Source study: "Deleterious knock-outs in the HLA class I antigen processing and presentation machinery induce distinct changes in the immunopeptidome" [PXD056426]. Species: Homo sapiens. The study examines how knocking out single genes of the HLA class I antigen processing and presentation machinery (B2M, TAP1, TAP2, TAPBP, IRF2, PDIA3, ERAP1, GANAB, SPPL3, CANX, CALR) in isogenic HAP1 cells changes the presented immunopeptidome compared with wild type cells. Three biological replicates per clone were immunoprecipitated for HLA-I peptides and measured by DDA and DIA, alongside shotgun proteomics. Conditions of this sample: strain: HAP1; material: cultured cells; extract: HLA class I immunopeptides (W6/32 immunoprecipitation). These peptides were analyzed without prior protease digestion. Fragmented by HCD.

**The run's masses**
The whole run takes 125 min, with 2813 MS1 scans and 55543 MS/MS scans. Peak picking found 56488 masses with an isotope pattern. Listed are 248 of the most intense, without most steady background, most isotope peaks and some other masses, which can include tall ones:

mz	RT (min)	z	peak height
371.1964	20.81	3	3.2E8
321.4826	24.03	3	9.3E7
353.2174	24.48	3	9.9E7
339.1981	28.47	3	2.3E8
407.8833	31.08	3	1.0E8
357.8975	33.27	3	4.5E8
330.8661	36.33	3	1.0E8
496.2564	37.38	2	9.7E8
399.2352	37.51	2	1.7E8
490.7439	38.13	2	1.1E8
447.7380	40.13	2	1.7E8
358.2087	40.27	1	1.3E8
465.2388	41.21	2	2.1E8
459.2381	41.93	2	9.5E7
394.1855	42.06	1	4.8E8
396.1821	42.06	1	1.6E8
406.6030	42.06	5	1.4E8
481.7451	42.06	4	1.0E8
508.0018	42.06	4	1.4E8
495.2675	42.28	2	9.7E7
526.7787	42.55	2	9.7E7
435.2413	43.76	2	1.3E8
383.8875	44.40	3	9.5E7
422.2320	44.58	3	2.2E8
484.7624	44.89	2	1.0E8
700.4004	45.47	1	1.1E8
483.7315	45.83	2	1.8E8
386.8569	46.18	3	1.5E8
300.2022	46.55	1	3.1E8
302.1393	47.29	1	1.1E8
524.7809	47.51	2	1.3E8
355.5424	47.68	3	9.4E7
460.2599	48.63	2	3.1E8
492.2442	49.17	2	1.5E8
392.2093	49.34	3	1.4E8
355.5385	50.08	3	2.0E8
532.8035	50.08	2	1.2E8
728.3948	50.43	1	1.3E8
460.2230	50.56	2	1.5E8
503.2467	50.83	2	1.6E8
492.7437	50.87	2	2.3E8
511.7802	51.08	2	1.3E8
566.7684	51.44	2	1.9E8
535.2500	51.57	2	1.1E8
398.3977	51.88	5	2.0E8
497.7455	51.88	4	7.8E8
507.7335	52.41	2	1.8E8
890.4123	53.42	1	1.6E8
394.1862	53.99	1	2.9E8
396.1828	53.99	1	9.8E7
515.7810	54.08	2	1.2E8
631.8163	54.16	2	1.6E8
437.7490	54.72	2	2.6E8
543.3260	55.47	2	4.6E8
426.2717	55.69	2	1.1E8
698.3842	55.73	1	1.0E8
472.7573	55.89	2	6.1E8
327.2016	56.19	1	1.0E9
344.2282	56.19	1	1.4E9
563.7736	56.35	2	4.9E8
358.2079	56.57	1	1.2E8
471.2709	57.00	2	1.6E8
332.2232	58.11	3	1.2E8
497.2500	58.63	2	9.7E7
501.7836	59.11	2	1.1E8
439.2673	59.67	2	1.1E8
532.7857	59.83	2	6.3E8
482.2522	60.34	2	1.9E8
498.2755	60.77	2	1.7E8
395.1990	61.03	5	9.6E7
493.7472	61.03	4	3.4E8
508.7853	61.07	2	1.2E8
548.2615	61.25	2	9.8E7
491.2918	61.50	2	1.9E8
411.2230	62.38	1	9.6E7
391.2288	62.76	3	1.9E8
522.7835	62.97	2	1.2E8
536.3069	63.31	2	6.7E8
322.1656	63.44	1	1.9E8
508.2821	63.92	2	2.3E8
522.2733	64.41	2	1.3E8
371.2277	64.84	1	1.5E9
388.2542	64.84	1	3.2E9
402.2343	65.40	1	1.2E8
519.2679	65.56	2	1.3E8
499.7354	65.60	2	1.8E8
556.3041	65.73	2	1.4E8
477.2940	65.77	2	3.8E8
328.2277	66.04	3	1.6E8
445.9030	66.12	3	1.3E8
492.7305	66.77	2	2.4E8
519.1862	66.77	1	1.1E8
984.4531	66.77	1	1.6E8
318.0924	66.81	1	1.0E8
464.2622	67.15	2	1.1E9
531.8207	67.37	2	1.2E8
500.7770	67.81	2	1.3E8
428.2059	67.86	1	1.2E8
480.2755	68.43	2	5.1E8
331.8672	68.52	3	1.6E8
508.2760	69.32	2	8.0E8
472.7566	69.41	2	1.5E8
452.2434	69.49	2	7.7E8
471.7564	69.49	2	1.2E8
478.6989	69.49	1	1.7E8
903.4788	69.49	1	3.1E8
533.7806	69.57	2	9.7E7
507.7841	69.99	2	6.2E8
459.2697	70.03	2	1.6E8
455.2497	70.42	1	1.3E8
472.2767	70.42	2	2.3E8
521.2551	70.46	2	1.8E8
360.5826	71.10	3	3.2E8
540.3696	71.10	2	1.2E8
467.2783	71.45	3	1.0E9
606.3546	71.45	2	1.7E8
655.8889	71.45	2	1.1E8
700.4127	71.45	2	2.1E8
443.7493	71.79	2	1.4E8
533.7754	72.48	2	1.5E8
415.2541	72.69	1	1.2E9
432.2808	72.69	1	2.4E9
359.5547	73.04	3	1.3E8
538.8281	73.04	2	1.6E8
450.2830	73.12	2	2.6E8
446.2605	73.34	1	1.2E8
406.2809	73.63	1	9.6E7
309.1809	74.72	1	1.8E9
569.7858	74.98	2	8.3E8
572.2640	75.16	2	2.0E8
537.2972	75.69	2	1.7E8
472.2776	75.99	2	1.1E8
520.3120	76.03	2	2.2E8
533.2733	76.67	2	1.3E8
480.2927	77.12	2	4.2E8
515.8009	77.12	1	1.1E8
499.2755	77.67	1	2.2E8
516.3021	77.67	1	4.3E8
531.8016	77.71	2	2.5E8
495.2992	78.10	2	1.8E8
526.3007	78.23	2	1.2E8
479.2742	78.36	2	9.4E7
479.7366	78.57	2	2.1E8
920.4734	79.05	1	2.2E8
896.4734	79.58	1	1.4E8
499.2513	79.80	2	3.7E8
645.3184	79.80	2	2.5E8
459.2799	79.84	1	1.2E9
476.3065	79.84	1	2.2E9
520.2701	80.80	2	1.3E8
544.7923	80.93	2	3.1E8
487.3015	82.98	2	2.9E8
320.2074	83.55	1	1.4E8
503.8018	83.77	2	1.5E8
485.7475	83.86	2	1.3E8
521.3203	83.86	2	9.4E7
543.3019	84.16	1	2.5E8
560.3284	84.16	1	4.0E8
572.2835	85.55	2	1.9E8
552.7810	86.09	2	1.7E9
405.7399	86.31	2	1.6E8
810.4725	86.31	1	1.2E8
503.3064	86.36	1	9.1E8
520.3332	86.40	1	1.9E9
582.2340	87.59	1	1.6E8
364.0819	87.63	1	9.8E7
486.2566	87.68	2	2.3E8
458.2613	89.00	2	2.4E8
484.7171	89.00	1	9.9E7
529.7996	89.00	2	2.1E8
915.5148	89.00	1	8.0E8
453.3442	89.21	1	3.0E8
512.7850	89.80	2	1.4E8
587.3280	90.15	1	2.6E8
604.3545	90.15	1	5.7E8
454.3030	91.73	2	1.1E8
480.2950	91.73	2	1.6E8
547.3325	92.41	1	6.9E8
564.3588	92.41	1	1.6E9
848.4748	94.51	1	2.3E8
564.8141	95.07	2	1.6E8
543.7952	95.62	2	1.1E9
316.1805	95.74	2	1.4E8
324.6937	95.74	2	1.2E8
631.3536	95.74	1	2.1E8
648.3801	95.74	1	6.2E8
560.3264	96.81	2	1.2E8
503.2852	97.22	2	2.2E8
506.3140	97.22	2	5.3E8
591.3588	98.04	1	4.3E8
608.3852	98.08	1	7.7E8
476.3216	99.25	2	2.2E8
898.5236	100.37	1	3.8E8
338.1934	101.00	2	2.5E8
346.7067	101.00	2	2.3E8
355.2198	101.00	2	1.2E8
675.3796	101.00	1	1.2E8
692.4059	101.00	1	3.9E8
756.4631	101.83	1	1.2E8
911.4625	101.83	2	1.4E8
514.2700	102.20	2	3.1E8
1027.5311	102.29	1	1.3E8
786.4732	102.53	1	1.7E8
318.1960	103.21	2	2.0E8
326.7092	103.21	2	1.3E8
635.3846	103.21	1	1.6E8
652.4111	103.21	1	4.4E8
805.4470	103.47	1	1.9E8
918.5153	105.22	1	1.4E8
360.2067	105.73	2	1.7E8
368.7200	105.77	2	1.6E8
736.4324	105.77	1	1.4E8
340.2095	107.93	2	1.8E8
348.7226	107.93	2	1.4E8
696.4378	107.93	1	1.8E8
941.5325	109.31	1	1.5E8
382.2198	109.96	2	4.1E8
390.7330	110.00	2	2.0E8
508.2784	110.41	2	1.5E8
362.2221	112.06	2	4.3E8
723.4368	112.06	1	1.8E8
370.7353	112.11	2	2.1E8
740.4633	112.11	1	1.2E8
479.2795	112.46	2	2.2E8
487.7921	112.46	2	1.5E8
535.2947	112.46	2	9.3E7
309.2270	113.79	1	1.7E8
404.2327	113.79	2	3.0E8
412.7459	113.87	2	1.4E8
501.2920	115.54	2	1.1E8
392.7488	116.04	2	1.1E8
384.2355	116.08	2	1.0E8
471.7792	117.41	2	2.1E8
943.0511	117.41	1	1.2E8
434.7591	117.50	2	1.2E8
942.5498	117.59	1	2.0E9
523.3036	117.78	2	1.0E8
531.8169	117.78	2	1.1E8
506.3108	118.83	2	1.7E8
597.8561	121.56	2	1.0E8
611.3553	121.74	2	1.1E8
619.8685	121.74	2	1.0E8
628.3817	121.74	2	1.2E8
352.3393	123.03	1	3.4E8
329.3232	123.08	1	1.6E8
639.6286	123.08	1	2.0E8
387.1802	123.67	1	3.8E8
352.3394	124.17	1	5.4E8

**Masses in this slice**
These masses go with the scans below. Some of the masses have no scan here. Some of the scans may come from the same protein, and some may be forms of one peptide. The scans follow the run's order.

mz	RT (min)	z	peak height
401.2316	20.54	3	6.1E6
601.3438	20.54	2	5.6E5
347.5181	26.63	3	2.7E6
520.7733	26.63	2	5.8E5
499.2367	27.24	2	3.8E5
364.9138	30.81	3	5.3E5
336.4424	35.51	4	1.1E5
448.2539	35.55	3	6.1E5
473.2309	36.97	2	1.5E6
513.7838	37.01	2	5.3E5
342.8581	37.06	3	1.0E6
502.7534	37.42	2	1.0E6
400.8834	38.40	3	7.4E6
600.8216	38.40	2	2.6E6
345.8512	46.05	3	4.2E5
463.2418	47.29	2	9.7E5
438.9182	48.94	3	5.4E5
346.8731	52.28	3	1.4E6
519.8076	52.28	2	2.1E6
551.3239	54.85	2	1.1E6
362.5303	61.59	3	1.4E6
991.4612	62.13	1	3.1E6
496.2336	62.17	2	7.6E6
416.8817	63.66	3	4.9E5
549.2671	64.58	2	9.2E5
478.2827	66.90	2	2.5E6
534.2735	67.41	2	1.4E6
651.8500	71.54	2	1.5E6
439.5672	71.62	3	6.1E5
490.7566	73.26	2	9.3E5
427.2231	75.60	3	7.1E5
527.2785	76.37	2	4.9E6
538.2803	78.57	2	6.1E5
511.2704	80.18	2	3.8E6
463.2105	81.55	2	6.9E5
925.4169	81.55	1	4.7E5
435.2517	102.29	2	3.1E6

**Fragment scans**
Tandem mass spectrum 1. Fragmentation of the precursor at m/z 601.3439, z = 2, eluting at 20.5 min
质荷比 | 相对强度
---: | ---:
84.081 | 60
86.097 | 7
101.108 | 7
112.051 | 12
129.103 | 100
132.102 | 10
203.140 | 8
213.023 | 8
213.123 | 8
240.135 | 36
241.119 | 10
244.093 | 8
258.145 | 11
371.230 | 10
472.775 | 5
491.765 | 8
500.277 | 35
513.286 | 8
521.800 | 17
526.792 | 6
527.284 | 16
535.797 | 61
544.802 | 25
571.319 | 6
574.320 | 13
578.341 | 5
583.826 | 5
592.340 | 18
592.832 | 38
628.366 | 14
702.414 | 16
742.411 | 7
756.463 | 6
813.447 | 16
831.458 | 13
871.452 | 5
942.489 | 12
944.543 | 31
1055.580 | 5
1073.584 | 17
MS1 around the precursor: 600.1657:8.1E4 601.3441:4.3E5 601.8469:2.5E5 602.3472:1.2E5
Leading candidate: KELEKKNEAL - 0.99
Source protein: Cyclic AMP-dependent transcription factor ATF-4 (ATF4, P18848)
Explained peaks: 535.80 b9^2; 84.08 K-NH3 immonium; 592.83 precursor-NH3^2; 240.14 b2-H2O; 500.28 b4; 944.54 y8; 592.34 precursor-H2O^2; 1073.58 y9; 527.28 b9-NH3^2; 813.45 y7-H2O; 702.41 y6; 628.37 b5; 831.46 y7; 574.32 y5; 258.15 b2; 132.10 y1; 241.12 b2-NH3; 371.23 b3; 491.77 b8-NH3^2; 203.14 y2; 244.09 internal-NE; 101.11 a1; 86.10 L/I immonium; 756.46 b6; 526.79 b9-H2O^2; 472.78 y8^2; 1055.58 y9-H2O

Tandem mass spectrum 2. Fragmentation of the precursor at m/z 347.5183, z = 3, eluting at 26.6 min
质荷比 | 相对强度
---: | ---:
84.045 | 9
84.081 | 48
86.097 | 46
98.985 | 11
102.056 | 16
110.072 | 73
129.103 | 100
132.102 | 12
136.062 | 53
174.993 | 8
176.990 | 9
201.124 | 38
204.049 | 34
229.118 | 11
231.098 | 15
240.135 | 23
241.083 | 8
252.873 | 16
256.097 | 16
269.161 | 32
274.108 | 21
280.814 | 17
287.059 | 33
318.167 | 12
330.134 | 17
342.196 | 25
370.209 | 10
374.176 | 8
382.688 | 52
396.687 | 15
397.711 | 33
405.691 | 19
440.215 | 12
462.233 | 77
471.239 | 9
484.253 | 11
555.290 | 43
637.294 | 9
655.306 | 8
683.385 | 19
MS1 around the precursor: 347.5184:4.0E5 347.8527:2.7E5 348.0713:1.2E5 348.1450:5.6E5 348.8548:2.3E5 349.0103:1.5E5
Leading candidate: VEEKANTHL - 0.99
Source protein: Tetratricopeptide repeat protein 19, mitochondrial (TTC19, Q6DKK2)
Explained peaks: 462.23 y8-H2O^2; 110.07 H immonium; 84.08 K-NH3 immonium; 86.10 L/I immonium; 555.29 y5; 201.12 a2; 397.71 y7-H2O^2; 269.16 y2; 342.20 y6^2; 683.39 y6; 102.06 E immonium; 132.10 y1; 229.12 b2; 484.25 y4; 370.21 y3; 471.24 y8^2; 84.05 E-H2O immonium

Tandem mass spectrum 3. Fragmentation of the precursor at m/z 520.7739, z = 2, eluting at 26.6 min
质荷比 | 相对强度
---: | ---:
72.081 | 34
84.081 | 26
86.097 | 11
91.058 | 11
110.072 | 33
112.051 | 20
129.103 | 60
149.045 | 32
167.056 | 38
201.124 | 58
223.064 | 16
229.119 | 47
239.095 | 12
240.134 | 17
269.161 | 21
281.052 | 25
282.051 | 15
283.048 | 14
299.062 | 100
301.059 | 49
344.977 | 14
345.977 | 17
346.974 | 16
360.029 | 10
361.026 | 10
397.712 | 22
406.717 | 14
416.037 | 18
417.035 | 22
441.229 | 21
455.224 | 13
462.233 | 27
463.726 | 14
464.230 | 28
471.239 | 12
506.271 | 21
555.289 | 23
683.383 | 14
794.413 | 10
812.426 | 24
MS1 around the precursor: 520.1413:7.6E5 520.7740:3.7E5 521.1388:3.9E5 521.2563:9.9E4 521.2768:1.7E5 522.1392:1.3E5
The same neutral mass as scan 2, at another charge and at about the same time. Shared peaks include that scan's b2, y2, y5, y6 and y8^2.
Leading candidate: VEEKANTHL - 0.99
Source protein: Tetratricopeptide repeat protein 19, mitochondrial (TTC19, Q6DKK2)
Explained peaks: 201.12 a2; 229.12 b2; 72.08 V immonium; 110.07 H immonium; 462.23 y8-H2O^2; 84.08 K-NH3 immonium; 812.43 y7; 555.29 y5; 397.71 y7-H2O^2; 269.16 y2; 683.38 y6; 406.72 y7^2; 455.22 b8^2; 471.24 y8^2; 86.10 L/I immonium; 794.41 y7-H2O

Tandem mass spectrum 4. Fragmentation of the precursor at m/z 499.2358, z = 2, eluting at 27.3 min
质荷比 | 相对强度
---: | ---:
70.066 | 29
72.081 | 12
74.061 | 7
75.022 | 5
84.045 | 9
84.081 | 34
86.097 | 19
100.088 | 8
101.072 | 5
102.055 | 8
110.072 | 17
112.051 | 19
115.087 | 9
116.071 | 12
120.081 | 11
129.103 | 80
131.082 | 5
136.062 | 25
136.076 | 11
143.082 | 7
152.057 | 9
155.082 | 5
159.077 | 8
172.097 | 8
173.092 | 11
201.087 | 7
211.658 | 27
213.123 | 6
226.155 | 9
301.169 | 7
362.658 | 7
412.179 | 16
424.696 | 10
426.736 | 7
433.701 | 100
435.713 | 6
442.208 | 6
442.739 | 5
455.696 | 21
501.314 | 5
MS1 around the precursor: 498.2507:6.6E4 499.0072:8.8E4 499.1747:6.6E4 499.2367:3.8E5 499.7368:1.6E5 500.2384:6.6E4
Leading candidate: not identified

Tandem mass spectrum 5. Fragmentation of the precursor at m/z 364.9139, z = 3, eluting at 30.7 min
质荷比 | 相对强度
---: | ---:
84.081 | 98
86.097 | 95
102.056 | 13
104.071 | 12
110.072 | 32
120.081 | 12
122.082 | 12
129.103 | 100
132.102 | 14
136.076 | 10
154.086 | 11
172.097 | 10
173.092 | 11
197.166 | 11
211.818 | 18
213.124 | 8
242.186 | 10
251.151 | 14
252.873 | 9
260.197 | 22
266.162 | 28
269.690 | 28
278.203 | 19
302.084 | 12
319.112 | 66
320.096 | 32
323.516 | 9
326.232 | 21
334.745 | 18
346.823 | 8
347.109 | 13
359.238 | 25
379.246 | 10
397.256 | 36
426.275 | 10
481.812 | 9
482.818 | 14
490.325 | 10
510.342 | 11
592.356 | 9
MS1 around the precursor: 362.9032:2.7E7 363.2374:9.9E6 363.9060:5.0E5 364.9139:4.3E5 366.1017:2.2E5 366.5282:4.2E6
Leading candidate: KLKNVIHKI - 0.99
Source protein: Eukaryotic translation initiation factor 3 subunit B (EIF3B, P55884)
Explained peaks: 84.08 K-NH3 immonium; 86.10 L/I immonium; 397.26 y3; 110.07 H immonium; 359.24 precursor-NH3^3; 260.20 y2; 132.10 y1; 482.82 y8^2; 510.34 y4; 379.25 y3-H2O; 426.28 y7^2; 242.19 b2

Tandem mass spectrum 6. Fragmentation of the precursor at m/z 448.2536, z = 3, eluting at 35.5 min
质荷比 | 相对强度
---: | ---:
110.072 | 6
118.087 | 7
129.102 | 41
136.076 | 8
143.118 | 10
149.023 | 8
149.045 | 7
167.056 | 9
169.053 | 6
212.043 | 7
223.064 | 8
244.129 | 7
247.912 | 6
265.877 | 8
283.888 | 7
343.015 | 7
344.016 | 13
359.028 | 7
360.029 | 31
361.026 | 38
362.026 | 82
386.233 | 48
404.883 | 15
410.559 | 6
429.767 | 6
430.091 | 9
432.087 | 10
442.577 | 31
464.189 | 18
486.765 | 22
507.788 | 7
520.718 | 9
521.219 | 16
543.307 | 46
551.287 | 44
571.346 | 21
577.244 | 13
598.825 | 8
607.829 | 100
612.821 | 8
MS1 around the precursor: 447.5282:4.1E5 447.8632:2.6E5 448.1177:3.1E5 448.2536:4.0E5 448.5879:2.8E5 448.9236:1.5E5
Leading candidate: KEAAQLREERL - 0.90
Source protein: Elongation factor 1-delta (EEF1D, P29692)
Explained peaks: 607.83 y10^2; 543.31 y9^2; 442.58 precursor-NH3^3; 598.83 y10-H2O^2; 507.79 y8^2

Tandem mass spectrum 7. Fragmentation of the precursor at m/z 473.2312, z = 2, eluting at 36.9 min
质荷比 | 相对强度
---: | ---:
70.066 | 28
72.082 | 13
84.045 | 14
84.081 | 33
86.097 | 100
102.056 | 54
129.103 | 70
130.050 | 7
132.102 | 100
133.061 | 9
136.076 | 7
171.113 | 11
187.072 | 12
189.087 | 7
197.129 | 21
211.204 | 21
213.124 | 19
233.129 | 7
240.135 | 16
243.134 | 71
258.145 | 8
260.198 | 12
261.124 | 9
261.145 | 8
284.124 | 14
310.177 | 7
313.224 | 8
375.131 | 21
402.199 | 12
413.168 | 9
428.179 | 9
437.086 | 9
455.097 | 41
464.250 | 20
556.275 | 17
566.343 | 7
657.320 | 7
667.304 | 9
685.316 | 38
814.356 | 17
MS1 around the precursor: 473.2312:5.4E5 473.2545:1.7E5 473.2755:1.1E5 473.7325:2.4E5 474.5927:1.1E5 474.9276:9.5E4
Leading candidate: KESGPGEEL - 0.99
Source protein: BBSome complex member BBS7 (BBS7, Q8IWZ6)
Explained peaks: 132.10 y1; 86.10 L/I immonium; 243.13 y2-H2O; 102.06 E immonium; 685.32 b7; 84.08 K-NH3 immonium; 70.07 P immonium; 556.28 b6; 814.36 b8; 240.14 b2-H2O; 84.05 E-H2O immonium; 284.12 internal-PGE; 402.20 b4; 187.07 internal-GE; 667.30 b7-H2O; 413.17 internal-PGEE; 261.15 y2; 258.15 b2; 657.32 a7

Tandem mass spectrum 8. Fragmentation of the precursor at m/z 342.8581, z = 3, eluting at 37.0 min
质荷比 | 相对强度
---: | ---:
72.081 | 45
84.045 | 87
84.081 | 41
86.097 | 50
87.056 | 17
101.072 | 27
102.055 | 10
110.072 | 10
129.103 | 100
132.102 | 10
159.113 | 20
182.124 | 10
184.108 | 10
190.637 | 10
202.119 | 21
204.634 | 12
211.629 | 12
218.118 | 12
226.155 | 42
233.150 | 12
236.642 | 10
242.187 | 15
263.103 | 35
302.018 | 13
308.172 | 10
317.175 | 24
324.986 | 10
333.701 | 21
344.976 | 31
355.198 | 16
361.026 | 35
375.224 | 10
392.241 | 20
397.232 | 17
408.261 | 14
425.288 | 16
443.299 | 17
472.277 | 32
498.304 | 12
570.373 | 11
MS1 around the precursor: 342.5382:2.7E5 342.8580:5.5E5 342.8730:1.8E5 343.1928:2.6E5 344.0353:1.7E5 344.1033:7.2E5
Leading candidate: NEVSVKHTL - 0.95
Source protein: BBSome complex member BBS7 (BBS7, Q8IWZ6)
Explained peaks: 84.05 E-H2O immonium; 86.10 L/I immonium; 72.08 V immonium; 84.08 K-NH3 immonium; 333.70 y6-H2O^2; 392.24 y7^2; 87.06 a1; 498.30 y4; 233.15 y2; 132.10 y1; 102.06 E immonium; 110.07 H immonium

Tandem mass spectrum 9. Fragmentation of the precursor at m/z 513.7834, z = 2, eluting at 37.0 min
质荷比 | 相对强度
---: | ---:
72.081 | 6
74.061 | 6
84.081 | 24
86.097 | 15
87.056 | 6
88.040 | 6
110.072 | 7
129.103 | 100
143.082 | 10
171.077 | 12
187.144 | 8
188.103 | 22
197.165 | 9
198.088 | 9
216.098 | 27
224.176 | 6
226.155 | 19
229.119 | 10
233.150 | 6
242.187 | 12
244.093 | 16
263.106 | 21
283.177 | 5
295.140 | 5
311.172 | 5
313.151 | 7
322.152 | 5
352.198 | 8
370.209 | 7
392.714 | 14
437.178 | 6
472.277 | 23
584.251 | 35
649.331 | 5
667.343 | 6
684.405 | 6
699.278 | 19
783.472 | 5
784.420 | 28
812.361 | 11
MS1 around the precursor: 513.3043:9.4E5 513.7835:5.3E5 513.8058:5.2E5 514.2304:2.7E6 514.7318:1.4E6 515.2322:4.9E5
Leading candidate: NEVSVKHTL - 0.98
Source protein: BBSome complex member BBS7 (BBS7, Q8IWZ6)
Explained peaks: 216.10 a2; 84.08 K-NH3 immonium; 244.09 b2; 86.10 L/I immonium; 352.20 y3-H2O; 110.07 H immonium; 370.21 y3; 87.06 a1; 72.08 V immonium; 233.15 y2; 74.06 T immonium; 684.41 y6; 783.47 y7

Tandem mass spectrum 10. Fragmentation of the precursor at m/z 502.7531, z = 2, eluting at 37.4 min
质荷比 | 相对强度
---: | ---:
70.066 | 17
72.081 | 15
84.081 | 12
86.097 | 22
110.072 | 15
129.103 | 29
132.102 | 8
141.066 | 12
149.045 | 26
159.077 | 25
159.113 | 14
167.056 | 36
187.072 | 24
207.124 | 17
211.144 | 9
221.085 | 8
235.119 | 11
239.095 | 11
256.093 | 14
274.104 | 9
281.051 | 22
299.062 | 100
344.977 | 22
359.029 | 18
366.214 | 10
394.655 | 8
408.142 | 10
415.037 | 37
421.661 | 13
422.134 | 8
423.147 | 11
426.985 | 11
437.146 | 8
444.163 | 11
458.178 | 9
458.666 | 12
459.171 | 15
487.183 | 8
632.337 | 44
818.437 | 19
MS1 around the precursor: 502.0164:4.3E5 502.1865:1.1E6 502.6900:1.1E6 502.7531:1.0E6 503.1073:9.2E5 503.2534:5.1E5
Leading candidate: GESVQSREL - 0.75
Source protein: F-box only protein 38 (FBXO38, Q6PIJ6), if the peptide is right
Explained peaks: 632.34 y5; 159.08 a2; 187.07 b2; 86.10 L/I immonium; 818.44 y7; 72.08 V immonium; 256.09 b3-H2O; 274.10 b3; 132.10 y1

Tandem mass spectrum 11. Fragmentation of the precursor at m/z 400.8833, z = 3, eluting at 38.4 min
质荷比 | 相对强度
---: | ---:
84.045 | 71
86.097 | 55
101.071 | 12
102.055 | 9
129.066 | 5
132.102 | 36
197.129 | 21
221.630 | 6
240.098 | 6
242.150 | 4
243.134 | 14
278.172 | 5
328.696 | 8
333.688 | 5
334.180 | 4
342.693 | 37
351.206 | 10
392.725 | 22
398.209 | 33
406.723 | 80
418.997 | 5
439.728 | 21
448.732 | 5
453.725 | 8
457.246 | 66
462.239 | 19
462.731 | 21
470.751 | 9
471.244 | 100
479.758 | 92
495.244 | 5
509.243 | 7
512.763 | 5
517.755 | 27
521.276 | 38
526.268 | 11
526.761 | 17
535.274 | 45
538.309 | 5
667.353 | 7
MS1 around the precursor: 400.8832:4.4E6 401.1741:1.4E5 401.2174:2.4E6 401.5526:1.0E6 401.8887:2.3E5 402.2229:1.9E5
Leading candidate: RERLEQEQL - 0.99
Source protein: Protein enabled homolog (ENAH, Q8N8S7)
Explained peaks: 471.24 b7^2; 406.72 b6^2; 84.05 E-H2O immonium; 86.10 L/I immonium; 535.27 b8^2; 342.69 b5^2; 132.10 y1; 398.21 b6-NH3^2; 462.73 b7-NH3^2; 462.24 b7-H2O^2; 526.76 b8-NH3^2; 243.13 y2-NH3; 101.07 Q immonium; 526.27 b8-H2O^2; 102.06 E immonium; 667.35 b5-NH3; 221.63 b3^2; 333.69 b5-H2O^2; 538.31 b4-NH3; 278.17 b4^2; 334.18 b5-NH3^2; 242.15 y2-H2O

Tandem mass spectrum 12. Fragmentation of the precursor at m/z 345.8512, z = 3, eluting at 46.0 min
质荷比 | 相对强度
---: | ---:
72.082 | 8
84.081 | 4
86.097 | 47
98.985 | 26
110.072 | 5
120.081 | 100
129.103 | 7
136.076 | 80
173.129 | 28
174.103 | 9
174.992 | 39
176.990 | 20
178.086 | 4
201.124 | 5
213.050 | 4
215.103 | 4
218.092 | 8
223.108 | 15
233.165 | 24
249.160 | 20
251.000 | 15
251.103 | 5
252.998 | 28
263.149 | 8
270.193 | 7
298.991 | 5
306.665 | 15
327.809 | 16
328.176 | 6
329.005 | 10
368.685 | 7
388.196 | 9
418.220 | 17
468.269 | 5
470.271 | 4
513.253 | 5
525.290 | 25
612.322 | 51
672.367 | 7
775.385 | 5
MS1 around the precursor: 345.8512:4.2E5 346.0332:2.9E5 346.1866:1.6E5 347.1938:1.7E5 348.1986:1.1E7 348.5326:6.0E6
Leading candidate: FLYSGGHRV - 0.99
Source protein: Chromodomain-helicase-DNA-binding protein 1-like (CHD1L, Q86WJ1)
Explained peaks: 120.08 F immonium; 136.08 Y immonium; 612.32 y6; 86.10 L/I immonium; 525.29 y5; 233.17 a2; 306.67 y6^2; 223.11 internal-YS-CO; 388.20 y7^2; 263.15 y5^2; 72.08 V immonium; 775.39 y7; 468.27 y4; 251.10 internal-YS; 110.07 H immonium

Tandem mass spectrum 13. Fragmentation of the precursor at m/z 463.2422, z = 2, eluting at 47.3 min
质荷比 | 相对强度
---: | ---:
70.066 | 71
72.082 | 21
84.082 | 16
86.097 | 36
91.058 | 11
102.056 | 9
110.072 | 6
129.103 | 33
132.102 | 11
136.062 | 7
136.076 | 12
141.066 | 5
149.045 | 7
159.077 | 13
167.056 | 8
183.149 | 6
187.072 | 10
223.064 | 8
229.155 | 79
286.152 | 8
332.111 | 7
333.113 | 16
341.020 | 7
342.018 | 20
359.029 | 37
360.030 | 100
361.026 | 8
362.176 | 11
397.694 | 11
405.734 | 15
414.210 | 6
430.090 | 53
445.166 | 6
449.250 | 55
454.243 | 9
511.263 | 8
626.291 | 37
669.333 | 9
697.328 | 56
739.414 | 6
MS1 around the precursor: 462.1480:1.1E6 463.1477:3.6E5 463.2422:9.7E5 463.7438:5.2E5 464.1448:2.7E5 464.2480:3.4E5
Leading candidate: REPGADAPL - 0.99
Source protein: Rho guanine nucleotide exchange factor 1 (ARHGEF1, Q92888)
Explained peaks: 229.16 y2; 70.07 P immonium; 697.33 b7; 626.29 b6; 86.10 L/I immonium; 132.10 y1; 397.69 b8^2; 669.33 a7; 102.06 E immonium; 511.26 b5; 286.15 b2

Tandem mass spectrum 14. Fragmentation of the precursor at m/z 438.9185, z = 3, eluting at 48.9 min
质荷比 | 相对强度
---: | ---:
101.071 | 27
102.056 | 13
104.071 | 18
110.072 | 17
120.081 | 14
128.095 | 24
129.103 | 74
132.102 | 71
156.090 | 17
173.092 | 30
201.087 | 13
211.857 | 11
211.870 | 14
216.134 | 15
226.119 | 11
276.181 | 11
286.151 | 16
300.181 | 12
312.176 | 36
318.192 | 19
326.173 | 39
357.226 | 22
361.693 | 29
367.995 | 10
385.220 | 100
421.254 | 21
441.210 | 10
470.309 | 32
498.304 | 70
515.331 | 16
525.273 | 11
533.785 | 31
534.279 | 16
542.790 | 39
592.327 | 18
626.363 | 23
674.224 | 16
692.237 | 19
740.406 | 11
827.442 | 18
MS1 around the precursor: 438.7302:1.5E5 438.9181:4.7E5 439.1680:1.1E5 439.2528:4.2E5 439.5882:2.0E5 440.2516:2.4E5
Leading candidate: REVIQNSKEVL - 0.99
Source protein: Monofunctional C1-tetrahydrofolate synthase, mitochondrial (MTHFD1L, Q6UB35)
Explained peaks: 385.22 b3; 132.10 y1; 498.30 b4; 542.79 b9^2; 470.31 a4; 533.79 b9-H2O^2; 101.07 Q immonium; 626.36 b5; 357.23 a3; 827.44 b7; 592.33 b10^2; 534.28 b9-NH3^2; 286.15 b2; 216.13 internal-SK; 102.06 E immonium; 740.41 b6

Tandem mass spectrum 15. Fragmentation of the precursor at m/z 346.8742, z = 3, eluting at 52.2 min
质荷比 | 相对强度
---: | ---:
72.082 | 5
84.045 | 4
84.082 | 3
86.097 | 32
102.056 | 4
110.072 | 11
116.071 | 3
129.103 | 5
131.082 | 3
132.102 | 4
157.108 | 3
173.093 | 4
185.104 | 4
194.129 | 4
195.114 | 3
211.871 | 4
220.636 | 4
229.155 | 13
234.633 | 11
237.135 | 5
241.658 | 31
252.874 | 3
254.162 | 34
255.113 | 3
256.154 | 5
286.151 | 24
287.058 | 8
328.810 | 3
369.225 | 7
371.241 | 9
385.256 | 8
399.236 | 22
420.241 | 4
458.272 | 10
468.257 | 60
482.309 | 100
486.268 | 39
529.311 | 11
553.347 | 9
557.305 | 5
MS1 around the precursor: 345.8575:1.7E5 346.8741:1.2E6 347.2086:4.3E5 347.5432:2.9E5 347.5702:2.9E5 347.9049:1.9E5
Leading candidate: TVREAPRPL - 0.99
Source protein: HEAT repeat-containing protein 4 (HEATR4, Q86WZ0)
Explained peaks: 482.31 y4; 468.26 b4-H2O; 486.27 b4; 254.16 internal-PR; 86.10 L/I immonium; 241.66 y4^2; 286.15 internal-RE; 229.16 y2; 529.31 a5; 234.63 b4-H2O^2; 458.27 a4; 553.35 y5; 385.26 y3; 557.31 b5; 72.08 V immonium; 102.06 E immonium; 84.05 E-H2O immonium; 132.10 y1

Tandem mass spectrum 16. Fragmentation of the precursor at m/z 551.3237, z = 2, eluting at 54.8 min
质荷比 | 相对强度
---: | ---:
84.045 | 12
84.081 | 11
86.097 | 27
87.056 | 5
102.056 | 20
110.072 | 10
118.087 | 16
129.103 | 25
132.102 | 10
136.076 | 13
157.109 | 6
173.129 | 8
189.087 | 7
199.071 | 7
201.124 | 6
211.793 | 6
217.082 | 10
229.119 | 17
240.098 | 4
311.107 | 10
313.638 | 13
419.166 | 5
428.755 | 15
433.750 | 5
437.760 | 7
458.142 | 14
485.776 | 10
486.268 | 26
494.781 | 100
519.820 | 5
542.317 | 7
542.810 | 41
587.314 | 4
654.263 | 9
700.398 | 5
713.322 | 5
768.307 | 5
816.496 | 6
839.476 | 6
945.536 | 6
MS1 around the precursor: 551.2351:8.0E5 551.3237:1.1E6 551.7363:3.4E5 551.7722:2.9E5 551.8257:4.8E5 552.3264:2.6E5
Leading candidate: RELSTLRNL - 0.99
Source protein: CCAAT/enhancer-binding protein beta (CEBPB, P17676)
Explained peaks: 542.81 precursor-NH3^2; 86.10 L/I immonium; 486.27 b4; 102.06 E immonium; 229.12 y2-NH3; 428.76 b7^2; 84.05 E-H2O immonium; 132.10 y1; 485.78 b8^2; 542.32 precursor-H2O^2; 945.54 y8; 816.50 y7; 839.48 b7-NH3; 700.40 b6; 87.06 N immonium; 587.31 b5

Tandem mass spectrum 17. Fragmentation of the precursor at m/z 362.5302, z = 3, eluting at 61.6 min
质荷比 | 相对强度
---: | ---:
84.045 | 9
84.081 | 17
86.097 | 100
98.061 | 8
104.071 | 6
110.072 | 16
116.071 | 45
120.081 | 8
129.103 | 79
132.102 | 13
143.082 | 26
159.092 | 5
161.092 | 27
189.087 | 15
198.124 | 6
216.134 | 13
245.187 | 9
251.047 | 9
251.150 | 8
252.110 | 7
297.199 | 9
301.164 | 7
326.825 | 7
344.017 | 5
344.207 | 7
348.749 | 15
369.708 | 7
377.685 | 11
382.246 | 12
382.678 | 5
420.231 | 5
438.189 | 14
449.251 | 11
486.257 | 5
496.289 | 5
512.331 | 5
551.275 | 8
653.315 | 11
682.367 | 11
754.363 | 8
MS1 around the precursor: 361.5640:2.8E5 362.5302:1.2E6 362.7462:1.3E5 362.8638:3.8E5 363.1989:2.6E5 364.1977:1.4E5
Leading candidate: STSKWNHLL - 0.99
Source protein: Acyl-CoA (8-3)-desaturase (FADS1, O60427)
Explained peaks: 86.10 L/I immonium; 161.09 a2; 84.08 K-NH3 immonium; 110.07 H immonium; 189.09 b2; 438.19 internal-WNH; 132.10 y1; 382.25 y3; 682.37 y5; 449.25 y7^2; 245.19 y2; 551.28 internal-WNHL; 159.09 W immonium; 496.29 y4

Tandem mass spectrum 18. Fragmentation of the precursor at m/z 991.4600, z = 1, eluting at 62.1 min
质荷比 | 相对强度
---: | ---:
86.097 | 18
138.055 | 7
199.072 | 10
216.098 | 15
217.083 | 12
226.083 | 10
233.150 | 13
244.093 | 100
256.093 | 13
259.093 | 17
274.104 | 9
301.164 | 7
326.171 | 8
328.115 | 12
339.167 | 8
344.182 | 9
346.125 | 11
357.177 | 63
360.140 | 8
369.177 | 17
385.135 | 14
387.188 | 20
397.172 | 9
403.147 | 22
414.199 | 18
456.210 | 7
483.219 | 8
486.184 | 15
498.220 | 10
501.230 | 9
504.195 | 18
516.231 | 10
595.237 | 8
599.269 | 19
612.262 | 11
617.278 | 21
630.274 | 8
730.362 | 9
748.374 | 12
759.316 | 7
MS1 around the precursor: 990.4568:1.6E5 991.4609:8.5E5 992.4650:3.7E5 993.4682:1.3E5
Leading candidate: NEIGSEETL - 0.99
Source protein: Alanyl-tRNA editing protein Aarsd1 (AARSD1, Q9BTE6)
Explained peaks: 244.09 b2; 357.18 b3; 403.15 internal-GSEE; 617.28 y6-H2O; 387.19 internal-EIGS; 86.10 L/I immonium; 414.20 b4; 259.09 internal-EE; 216.10 a2; 233.15 y2; 256.09 internal-GSE-H2O; 748.37 y7; 217.08 internal-SE; 328.12 internal-SEE-H2O; 612.26 b6-H2O; 346.13 internal-SEE; 199.07 internal-SE-H2O; 501.23 b5; 274.10 internal-GSE; 344.18 y3-H2O; 397.17 b4-NH3; 730.36 y7-H2O; 630.27 b6; 360.14 internal-EET; 483.22 b5-H2O; 759.32 b7

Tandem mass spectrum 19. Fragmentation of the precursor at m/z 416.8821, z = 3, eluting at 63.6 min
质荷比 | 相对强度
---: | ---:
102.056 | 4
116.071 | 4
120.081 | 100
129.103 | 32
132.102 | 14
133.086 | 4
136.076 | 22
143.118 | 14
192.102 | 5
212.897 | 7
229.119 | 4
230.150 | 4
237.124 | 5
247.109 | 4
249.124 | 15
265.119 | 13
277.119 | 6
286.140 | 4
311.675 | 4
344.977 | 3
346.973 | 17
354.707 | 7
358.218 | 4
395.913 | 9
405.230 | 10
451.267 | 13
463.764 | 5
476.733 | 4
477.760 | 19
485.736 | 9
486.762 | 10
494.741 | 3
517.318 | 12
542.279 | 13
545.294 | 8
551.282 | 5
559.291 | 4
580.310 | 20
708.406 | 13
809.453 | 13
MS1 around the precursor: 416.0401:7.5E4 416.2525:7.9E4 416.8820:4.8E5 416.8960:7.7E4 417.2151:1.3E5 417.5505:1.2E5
Leading candidate: FEYTKEYRL - 0.99
Source protein: MORC family CW-type zinc finger protein 4 (MORC4, Q8TE76)
Explained peaks: 120.08 F immonium; 136.08 Y immonium; 580.31 y4; 477.76 y7-H2O^2; 249.12 a2; 132.10 y1; 451.27 y3; 542.28 y8-H2O^2; 265.12 internal-YT; 809.45 y6; 708.41 y5; 486.76 y7^2; 405.23 y6^2; 354.71 y5^2; 277.12 b2; 237.12 internal-YT-CO; 551.28 y8^2; 102.06 E immonium; 230.15 internal-TK; 247.11 internal-YT-H2O

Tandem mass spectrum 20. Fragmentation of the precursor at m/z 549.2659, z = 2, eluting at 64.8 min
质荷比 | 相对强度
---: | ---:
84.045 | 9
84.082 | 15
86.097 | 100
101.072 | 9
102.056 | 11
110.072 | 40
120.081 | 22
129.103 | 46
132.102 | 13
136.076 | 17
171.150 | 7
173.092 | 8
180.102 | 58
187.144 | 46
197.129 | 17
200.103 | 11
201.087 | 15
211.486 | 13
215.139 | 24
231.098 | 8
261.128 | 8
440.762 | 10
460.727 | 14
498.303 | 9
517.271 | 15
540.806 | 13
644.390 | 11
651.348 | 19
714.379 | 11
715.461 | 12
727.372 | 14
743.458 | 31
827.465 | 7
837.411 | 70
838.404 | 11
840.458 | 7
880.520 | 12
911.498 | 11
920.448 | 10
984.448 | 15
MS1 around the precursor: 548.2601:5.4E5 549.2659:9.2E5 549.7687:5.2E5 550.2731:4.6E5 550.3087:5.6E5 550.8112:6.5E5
Leading candidate: no reliable match

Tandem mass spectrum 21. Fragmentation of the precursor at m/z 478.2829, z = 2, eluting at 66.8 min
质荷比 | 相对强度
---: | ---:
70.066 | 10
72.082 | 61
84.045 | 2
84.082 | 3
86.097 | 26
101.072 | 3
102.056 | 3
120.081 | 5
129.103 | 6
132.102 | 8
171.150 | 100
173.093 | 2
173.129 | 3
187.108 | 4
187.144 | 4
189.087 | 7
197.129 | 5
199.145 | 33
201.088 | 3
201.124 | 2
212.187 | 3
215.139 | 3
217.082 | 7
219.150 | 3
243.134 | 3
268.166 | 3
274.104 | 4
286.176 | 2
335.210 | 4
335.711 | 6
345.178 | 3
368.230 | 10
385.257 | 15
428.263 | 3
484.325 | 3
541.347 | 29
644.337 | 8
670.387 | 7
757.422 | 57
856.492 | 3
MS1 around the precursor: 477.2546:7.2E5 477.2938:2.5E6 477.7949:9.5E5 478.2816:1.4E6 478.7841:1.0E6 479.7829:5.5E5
Leading candidate: VVSEGVPRI - 0.99
Source protein: Biogenesis of lysosome-related organelles complex 1 subunit 4 (BLOC1S4, Q9NUP1)
Explained peaks: 171.15 a2; 72.08 V immonium; 757.42 y7; 199.15 b2; 541.35 y5; 86.10 L/I immonium; 385.26 y3; 368.23 y3-NH3; 70.07 P immonium; 132.10 y1; 217.08 internal-SE; 670.39 y6; 189.09 internal-SE-CO; 197.13 internal-VP; 187.11 internal-VS; 274.10 internal-SEG; 268.17 b3-H2O; 856.49 y8; 102.06 E immonium; 484.33 y4; 84.05 E-H2O immonium; 286.18 b3

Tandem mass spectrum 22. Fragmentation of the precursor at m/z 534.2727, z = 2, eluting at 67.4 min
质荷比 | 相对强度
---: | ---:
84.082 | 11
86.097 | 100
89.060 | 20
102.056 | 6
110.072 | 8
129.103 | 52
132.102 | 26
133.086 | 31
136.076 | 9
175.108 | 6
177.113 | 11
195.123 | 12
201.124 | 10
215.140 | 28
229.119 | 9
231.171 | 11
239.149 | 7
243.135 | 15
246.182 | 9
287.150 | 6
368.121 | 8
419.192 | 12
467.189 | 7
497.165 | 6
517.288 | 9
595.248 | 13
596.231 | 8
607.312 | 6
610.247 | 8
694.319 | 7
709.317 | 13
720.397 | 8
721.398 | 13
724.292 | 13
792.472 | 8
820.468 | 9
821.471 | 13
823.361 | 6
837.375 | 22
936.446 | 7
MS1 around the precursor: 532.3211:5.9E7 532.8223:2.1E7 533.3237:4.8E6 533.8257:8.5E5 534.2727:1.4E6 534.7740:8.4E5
Leading candidate: IEDDHVQVL - 0.98
Source protein: F-box only protein 38 (FBXO38, Q6PIJ6)
Explained peaks: 86.10 L/I immonium; 215.14 a2; 132.10 y1; 837.38 b7; 243.14 b2; 709.32 b6; 419.19 b7^2; 231.17 y2; 368.12 internal-DDH; 110.07 H immonium; 610.25 b5; 936.45 b8; 467.19 internal-DDHV; 497.17 internal-EDDH; 102.06 E immonium

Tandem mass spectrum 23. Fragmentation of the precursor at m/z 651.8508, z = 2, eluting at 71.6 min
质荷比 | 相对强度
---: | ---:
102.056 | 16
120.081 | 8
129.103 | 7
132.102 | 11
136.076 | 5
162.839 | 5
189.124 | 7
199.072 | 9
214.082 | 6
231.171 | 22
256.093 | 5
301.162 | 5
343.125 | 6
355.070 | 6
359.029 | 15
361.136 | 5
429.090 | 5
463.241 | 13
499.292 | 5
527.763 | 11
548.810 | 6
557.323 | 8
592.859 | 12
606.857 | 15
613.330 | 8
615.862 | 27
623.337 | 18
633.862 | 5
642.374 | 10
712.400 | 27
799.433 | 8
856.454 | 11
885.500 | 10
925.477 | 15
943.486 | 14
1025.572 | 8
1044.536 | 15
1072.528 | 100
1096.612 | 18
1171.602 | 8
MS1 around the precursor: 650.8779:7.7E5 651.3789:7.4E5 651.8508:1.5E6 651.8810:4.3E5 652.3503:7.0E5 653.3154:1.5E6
Leading candidate: IERDVVSGSEVL - 0.99
Source protein: StAR-related lipid transfer protein 7, mitochondrial (STARD7, Q9NQZ5)
Explained peaks: 1072.53 b10; 712.40 b6; 231.17 y2; 102.06 E immonium; 925.48 b9-H2O; 1044.54 a10; 943.49 b9; 463.24 b9-H2O^2; 132.10 y1; 527.76 b10-H2O^2; 856.45 b8; 613.33 b5; 799.43 b7; 1171.60 b11; 361.14 internal-SGSE

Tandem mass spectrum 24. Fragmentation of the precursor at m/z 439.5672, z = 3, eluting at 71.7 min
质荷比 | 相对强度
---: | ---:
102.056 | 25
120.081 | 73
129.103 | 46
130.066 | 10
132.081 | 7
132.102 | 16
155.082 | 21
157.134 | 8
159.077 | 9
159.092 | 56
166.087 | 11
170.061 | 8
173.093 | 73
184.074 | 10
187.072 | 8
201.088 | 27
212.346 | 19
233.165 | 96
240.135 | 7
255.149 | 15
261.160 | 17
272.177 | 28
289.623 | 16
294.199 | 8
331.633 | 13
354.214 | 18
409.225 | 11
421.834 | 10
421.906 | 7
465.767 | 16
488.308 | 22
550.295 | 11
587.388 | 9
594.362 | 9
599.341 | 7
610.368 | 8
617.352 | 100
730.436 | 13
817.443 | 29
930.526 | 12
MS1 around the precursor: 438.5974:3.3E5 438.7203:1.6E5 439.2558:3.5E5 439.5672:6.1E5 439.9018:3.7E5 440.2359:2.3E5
Leading candidate: AEWLDDAKQKL - 0.99
Source protein: Liprin-alpha-3 (PPFIA3, O75145)
Explained peaks: 173.09 a2; 159.09 W immonium; 817.44 y7; 201.09 b2; 102.06 E immonium; 132.10 y1; 465.77 y8^2; 930.53 y8; 409.23 y7^2; 550.30 y9-NH3^2; 587.39 y5; 294.20 y5^2

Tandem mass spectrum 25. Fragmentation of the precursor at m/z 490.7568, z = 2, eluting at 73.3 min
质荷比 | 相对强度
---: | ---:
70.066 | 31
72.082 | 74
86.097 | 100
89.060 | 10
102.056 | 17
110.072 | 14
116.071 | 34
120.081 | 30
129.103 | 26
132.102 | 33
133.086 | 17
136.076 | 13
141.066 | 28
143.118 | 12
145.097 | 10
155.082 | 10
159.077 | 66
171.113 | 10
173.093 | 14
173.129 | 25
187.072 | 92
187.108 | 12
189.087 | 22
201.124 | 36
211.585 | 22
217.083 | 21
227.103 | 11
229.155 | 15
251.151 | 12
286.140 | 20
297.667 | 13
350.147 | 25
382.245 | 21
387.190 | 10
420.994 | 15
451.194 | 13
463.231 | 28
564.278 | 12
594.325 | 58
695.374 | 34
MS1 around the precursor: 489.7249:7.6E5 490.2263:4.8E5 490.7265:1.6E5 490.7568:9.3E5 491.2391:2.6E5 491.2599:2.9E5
Leading candidate: GEVTPDHLI - 0.99
Source protein: PHD finger protein 3 (PHF3, Q92576)
Explained peaks: 86.10 L/I immonium; 187.07 b2; 72.08 V immonium; 159.08 a2; 594.33 y5; 201.12 internal-VT; 695.37 y6; 132.10 y1; 70.07 P immonium; 463.23 internal-PDHL; 350.15 internal-PDH; 173.13 internal-VT-CO; 382.25 y3; 286.14 b3; 102.06 E immonium; 110.07 H immonium; 451.19 internal-TPDH; 297.67 y5^2; 251.15 internal-HL; 387.19 b4

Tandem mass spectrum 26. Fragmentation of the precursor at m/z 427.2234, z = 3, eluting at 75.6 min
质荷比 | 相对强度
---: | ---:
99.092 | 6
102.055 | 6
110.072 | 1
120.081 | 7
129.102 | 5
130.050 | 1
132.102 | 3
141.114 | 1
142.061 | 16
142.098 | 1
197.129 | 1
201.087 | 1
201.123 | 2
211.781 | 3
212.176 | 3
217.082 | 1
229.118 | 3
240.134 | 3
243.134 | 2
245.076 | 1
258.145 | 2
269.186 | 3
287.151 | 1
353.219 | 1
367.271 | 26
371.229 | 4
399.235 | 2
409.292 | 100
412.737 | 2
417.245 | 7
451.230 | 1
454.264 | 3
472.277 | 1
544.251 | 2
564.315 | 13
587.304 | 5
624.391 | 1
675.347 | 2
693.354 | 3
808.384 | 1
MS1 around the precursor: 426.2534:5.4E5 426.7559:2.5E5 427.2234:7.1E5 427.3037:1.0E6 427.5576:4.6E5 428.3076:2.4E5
Leading candidate: KELTDEFREL - 0.99
Source protein: Acyl-CoA (8-3)-desaturase (FADS1, O60427)
Explained peaks: 564.32 y4; 417.25 y3; 120.08 F immonium; 102.06 E immonium; 587.30 b5; 371.23 b3; 132.10 y1; 693.35 y5; 454.26 b4-H2O; 240.13 b2-H2O; 675.35 y5-H2O; 399.24 y3-H2O; 258.15 b2; 243.13 y2-H2O; 353.22 b3-H2O; 472.28 b4; 808.38 y6

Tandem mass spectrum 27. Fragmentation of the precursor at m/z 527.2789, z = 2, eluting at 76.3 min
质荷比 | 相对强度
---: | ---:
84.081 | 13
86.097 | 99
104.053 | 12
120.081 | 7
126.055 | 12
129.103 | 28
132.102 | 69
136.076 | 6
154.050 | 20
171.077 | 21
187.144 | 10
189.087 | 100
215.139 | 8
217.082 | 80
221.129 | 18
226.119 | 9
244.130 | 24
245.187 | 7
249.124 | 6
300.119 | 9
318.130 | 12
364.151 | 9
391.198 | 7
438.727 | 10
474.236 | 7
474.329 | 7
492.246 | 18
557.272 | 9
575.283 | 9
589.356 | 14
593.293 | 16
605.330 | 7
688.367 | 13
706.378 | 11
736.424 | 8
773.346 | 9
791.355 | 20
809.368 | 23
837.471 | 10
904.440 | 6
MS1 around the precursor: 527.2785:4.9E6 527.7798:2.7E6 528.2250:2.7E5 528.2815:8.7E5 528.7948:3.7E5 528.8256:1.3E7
Leading candidate: SETFDKTIL - 0.99
Source protein: Zinc finger CCHC domain-containing protein 2 (ZCCHC2, Q9C0B9)
Explained peaks: 189.09 a2; 86.10 L/I immonium; 217.08 b2; 132.10 y1; 244.13 internal-DK; 809.37 b7; 791.36 b7-H2O; 221.13 internal-TF-CO; 492.25 internal-TFDK; 589.36 y5; 84.08 K-NH3 immonium; 318.13 b3; 837.47 y7; 187.14 internal-TI-CO; 364.15 internal-TFD; 300.12 b3-H2O; 736.42 y6; 215.14 internal-TI; 120.08 F immonium; 245.19 y2; 474.33 y4; 391.20 internal-FDK; 249.12 internal-TF; 904.44 b8-H2O

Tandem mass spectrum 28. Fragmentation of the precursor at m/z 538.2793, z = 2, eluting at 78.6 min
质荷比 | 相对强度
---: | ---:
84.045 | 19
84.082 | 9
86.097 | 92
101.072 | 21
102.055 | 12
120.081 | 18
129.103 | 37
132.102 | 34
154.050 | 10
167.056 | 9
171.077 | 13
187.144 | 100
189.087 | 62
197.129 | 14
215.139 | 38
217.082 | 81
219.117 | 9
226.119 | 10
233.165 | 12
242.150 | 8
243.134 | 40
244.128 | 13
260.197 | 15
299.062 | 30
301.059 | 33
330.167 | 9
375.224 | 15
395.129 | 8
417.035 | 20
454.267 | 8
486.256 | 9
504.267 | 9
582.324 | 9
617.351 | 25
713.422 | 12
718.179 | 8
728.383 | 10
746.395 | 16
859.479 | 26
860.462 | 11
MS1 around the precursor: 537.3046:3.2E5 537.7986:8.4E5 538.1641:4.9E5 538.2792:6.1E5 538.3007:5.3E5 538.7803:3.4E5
Leading candidate: SELELEDKL - 0.99
Source protein: DNA polymerase epsilon subunit 2 (POLE2, P56282)
Explained peaks: 86.10 L/I immonium; 217.08 b2; 189.09 a2; 243.13 internal-EL; 215.14 internal-EL-CO; 132.10 y1; 859.48 y7; 617.35 y5; 84.05 E-H2O immonium; 746.40 y6; 375.22 y3; 260.20 y2; 244.13 internal-DK; 102.06 E immonium; 728.38 y6-H2O; 486.26 y4-H2O; 504.27 y4; 330.17 b3; 84.08 K-NH3 immonium

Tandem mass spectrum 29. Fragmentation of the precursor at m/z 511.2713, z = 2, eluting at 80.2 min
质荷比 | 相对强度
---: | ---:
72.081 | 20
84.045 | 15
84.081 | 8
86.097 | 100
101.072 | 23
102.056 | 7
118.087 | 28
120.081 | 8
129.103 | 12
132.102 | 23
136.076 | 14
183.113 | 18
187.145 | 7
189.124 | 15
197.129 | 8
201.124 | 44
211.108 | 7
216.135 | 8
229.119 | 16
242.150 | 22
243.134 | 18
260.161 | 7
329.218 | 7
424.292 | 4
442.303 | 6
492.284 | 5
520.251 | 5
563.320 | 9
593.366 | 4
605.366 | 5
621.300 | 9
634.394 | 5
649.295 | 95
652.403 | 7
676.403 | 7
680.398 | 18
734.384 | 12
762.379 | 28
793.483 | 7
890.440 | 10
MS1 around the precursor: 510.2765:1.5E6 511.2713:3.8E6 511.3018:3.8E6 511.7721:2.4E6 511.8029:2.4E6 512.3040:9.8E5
Leading candidate: REFSEIQL - 0.85
Source protein: Monofunctional C1-tetrahydrofolate synthase, mitochondrial (MTHFD1L, Q6UB35)
Explained peaks: 86.10 L/I immonium; 649.30 b5; 762.38 b6; 132.10 y1; 101.07 Q immonium; 242.15 y2-H2O; 243.13 y2-NH3; 84.05 E-H2O immonium; 734.38 a6; 890.44 b7; 621.30 a5; 120.08 F immonium; 102.06 E immonium; 260.16 y2; 520.25 b4

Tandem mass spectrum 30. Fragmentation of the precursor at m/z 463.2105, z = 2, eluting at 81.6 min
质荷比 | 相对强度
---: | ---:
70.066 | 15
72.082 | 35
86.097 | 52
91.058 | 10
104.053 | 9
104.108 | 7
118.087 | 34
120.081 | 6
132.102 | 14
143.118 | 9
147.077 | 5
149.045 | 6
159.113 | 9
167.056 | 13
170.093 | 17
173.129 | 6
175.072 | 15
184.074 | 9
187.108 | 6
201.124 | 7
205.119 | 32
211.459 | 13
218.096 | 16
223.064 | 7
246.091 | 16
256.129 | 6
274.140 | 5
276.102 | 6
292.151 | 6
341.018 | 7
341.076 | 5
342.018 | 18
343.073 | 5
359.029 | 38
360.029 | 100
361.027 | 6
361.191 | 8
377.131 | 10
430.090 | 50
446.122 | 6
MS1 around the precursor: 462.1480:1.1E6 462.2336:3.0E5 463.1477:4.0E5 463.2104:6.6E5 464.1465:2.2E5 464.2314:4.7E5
Leading candidate: NMMSGISSV - 0.98
Source protein: Casein kinase II subunit alpha (CSNK2A1, P68400)
Explained peaks: 86.10 L/I immonium; 72.08 V immonium; 118.09 y1; 205.12 y2; 218.10 a2; 246.09 b2; 377.13 b3; 104.05 M immonium; 276.10 internal-MSG; 187.11 y2-H2O; 292.15 y3; 274.14 y3-H2O

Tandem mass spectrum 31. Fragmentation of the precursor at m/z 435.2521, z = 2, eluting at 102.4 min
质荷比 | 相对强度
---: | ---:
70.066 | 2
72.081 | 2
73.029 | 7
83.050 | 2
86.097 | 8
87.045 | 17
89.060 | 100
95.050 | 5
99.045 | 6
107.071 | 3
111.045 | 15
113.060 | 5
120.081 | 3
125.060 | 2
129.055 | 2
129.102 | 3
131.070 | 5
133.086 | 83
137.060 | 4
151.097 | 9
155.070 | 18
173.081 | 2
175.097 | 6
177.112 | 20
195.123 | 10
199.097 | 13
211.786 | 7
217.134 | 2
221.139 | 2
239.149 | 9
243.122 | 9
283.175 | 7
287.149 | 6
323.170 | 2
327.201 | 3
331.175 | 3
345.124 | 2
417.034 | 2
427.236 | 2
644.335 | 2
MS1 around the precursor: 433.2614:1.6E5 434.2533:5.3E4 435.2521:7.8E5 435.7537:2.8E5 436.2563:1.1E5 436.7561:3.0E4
Leading candidate: not identified

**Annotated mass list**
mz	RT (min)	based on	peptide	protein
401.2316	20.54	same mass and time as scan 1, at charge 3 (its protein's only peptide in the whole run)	KELEKKNEAL	ATF4 (rests on one peptide)
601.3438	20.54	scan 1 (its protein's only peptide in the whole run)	KELEKKNEAL	ATF4 (rests on one peptide)
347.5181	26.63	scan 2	VEEKANTHL	TTC19
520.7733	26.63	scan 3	VEEKANTHL	TTC19
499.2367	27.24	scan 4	unassigned	-
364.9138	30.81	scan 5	KLKNVIHKI	EIF3B
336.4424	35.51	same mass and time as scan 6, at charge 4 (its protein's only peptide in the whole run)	KEAAQLREERL	EEF1D (rests on one peptide)
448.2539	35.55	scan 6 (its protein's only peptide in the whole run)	KEAAQLREERL	EEF1D (rests on one peptide)
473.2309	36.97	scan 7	KESGPGEEL	BBS7
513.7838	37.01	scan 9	NEVSVKHTL	BBS7
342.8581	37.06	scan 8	NEVSVKHTL	BBS7
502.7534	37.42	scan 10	GESVQSREL (uncertain)	FBXO38, if the peptide is right
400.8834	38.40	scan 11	RERLEQEQL	ENAH
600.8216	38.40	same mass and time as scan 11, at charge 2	RERLEQEQL	ENAH
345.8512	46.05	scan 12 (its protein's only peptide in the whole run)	FLYSGGHRV	CHD1L (rests on one peptide)
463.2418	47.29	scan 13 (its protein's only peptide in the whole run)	REPGADAPL	ARHGEF1 (rests on one peptide)
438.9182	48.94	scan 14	REVIQNSKEVL	MTHFD1L
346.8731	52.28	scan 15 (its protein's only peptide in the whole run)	TVREAPRPL	HEATR4 (rests on one peptide)
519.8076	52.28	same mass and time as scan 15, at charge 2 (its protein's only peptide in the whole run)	TVREAPRPL	HEATR4 (rests on one peptide)
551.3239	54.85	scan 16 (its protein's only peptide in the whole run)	RELSTLRNL	CEBPB (rests on one peptide)
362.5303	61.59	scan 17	STSKWNHLL	FADS1
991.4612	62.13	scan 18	NEIGSEETL	AARSD1
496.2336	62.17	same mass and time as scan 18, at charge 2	NEIGSEETL	AARSD1
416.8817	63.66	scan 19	FEYTKEYRL	MORC4
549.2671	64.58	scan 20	unassigned	-
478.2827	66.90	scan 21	VVSEGVPRI	BLOC1S4
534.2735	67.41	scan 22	IEDDHVQVL	FBXO38
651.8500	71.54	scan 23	IERDVVSGSEVL	STARD7
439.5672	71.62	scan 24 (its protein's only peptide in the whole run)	AEWLDDAKQKL	PPFIA3 (rests on one peptide)
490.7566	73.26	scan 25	GEVTPDHLI	PHF3
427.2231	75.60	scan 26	KELTDEFREL	FADS1
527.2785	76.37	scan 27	SETFDKTIL	ZCCHC2
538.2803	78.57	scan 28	SELELEDKL	POLE2
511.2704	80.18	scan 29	REFSEIQL	MTHFD1L
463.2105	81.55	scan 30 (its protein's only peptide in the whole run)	NMMSGISSV	CSNK2A1 (rests on one peptide)
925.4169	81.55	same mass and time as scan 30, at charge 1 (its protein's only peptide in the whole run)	NMMSGISSV	CSNK2A1 (rests on one peptide)
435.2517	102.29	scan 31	unassigned	-

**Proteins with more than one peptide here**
- Scans 7, 8 and 9: 2 peptides of BBSome complex member BBS7 (BBS7, Q8IWZ6). These scans cover residues 324-332 and 598-606 of its 715 residues.
- Scans 14 and 29: 2 peptides of Monofunctional C1-tetrahydrofolate synthase, mitochondrial (MTHFD1L, Q6UB35). These scans cover residues 76-86 and 530-537 of its 978 residues.
- Scans 17 and 26: 2 peptides of Acyl-CoA (8-3)-desaturase (FADS1, O60427). These scans cover residues 106-115 and 188-196 of its 444 residues.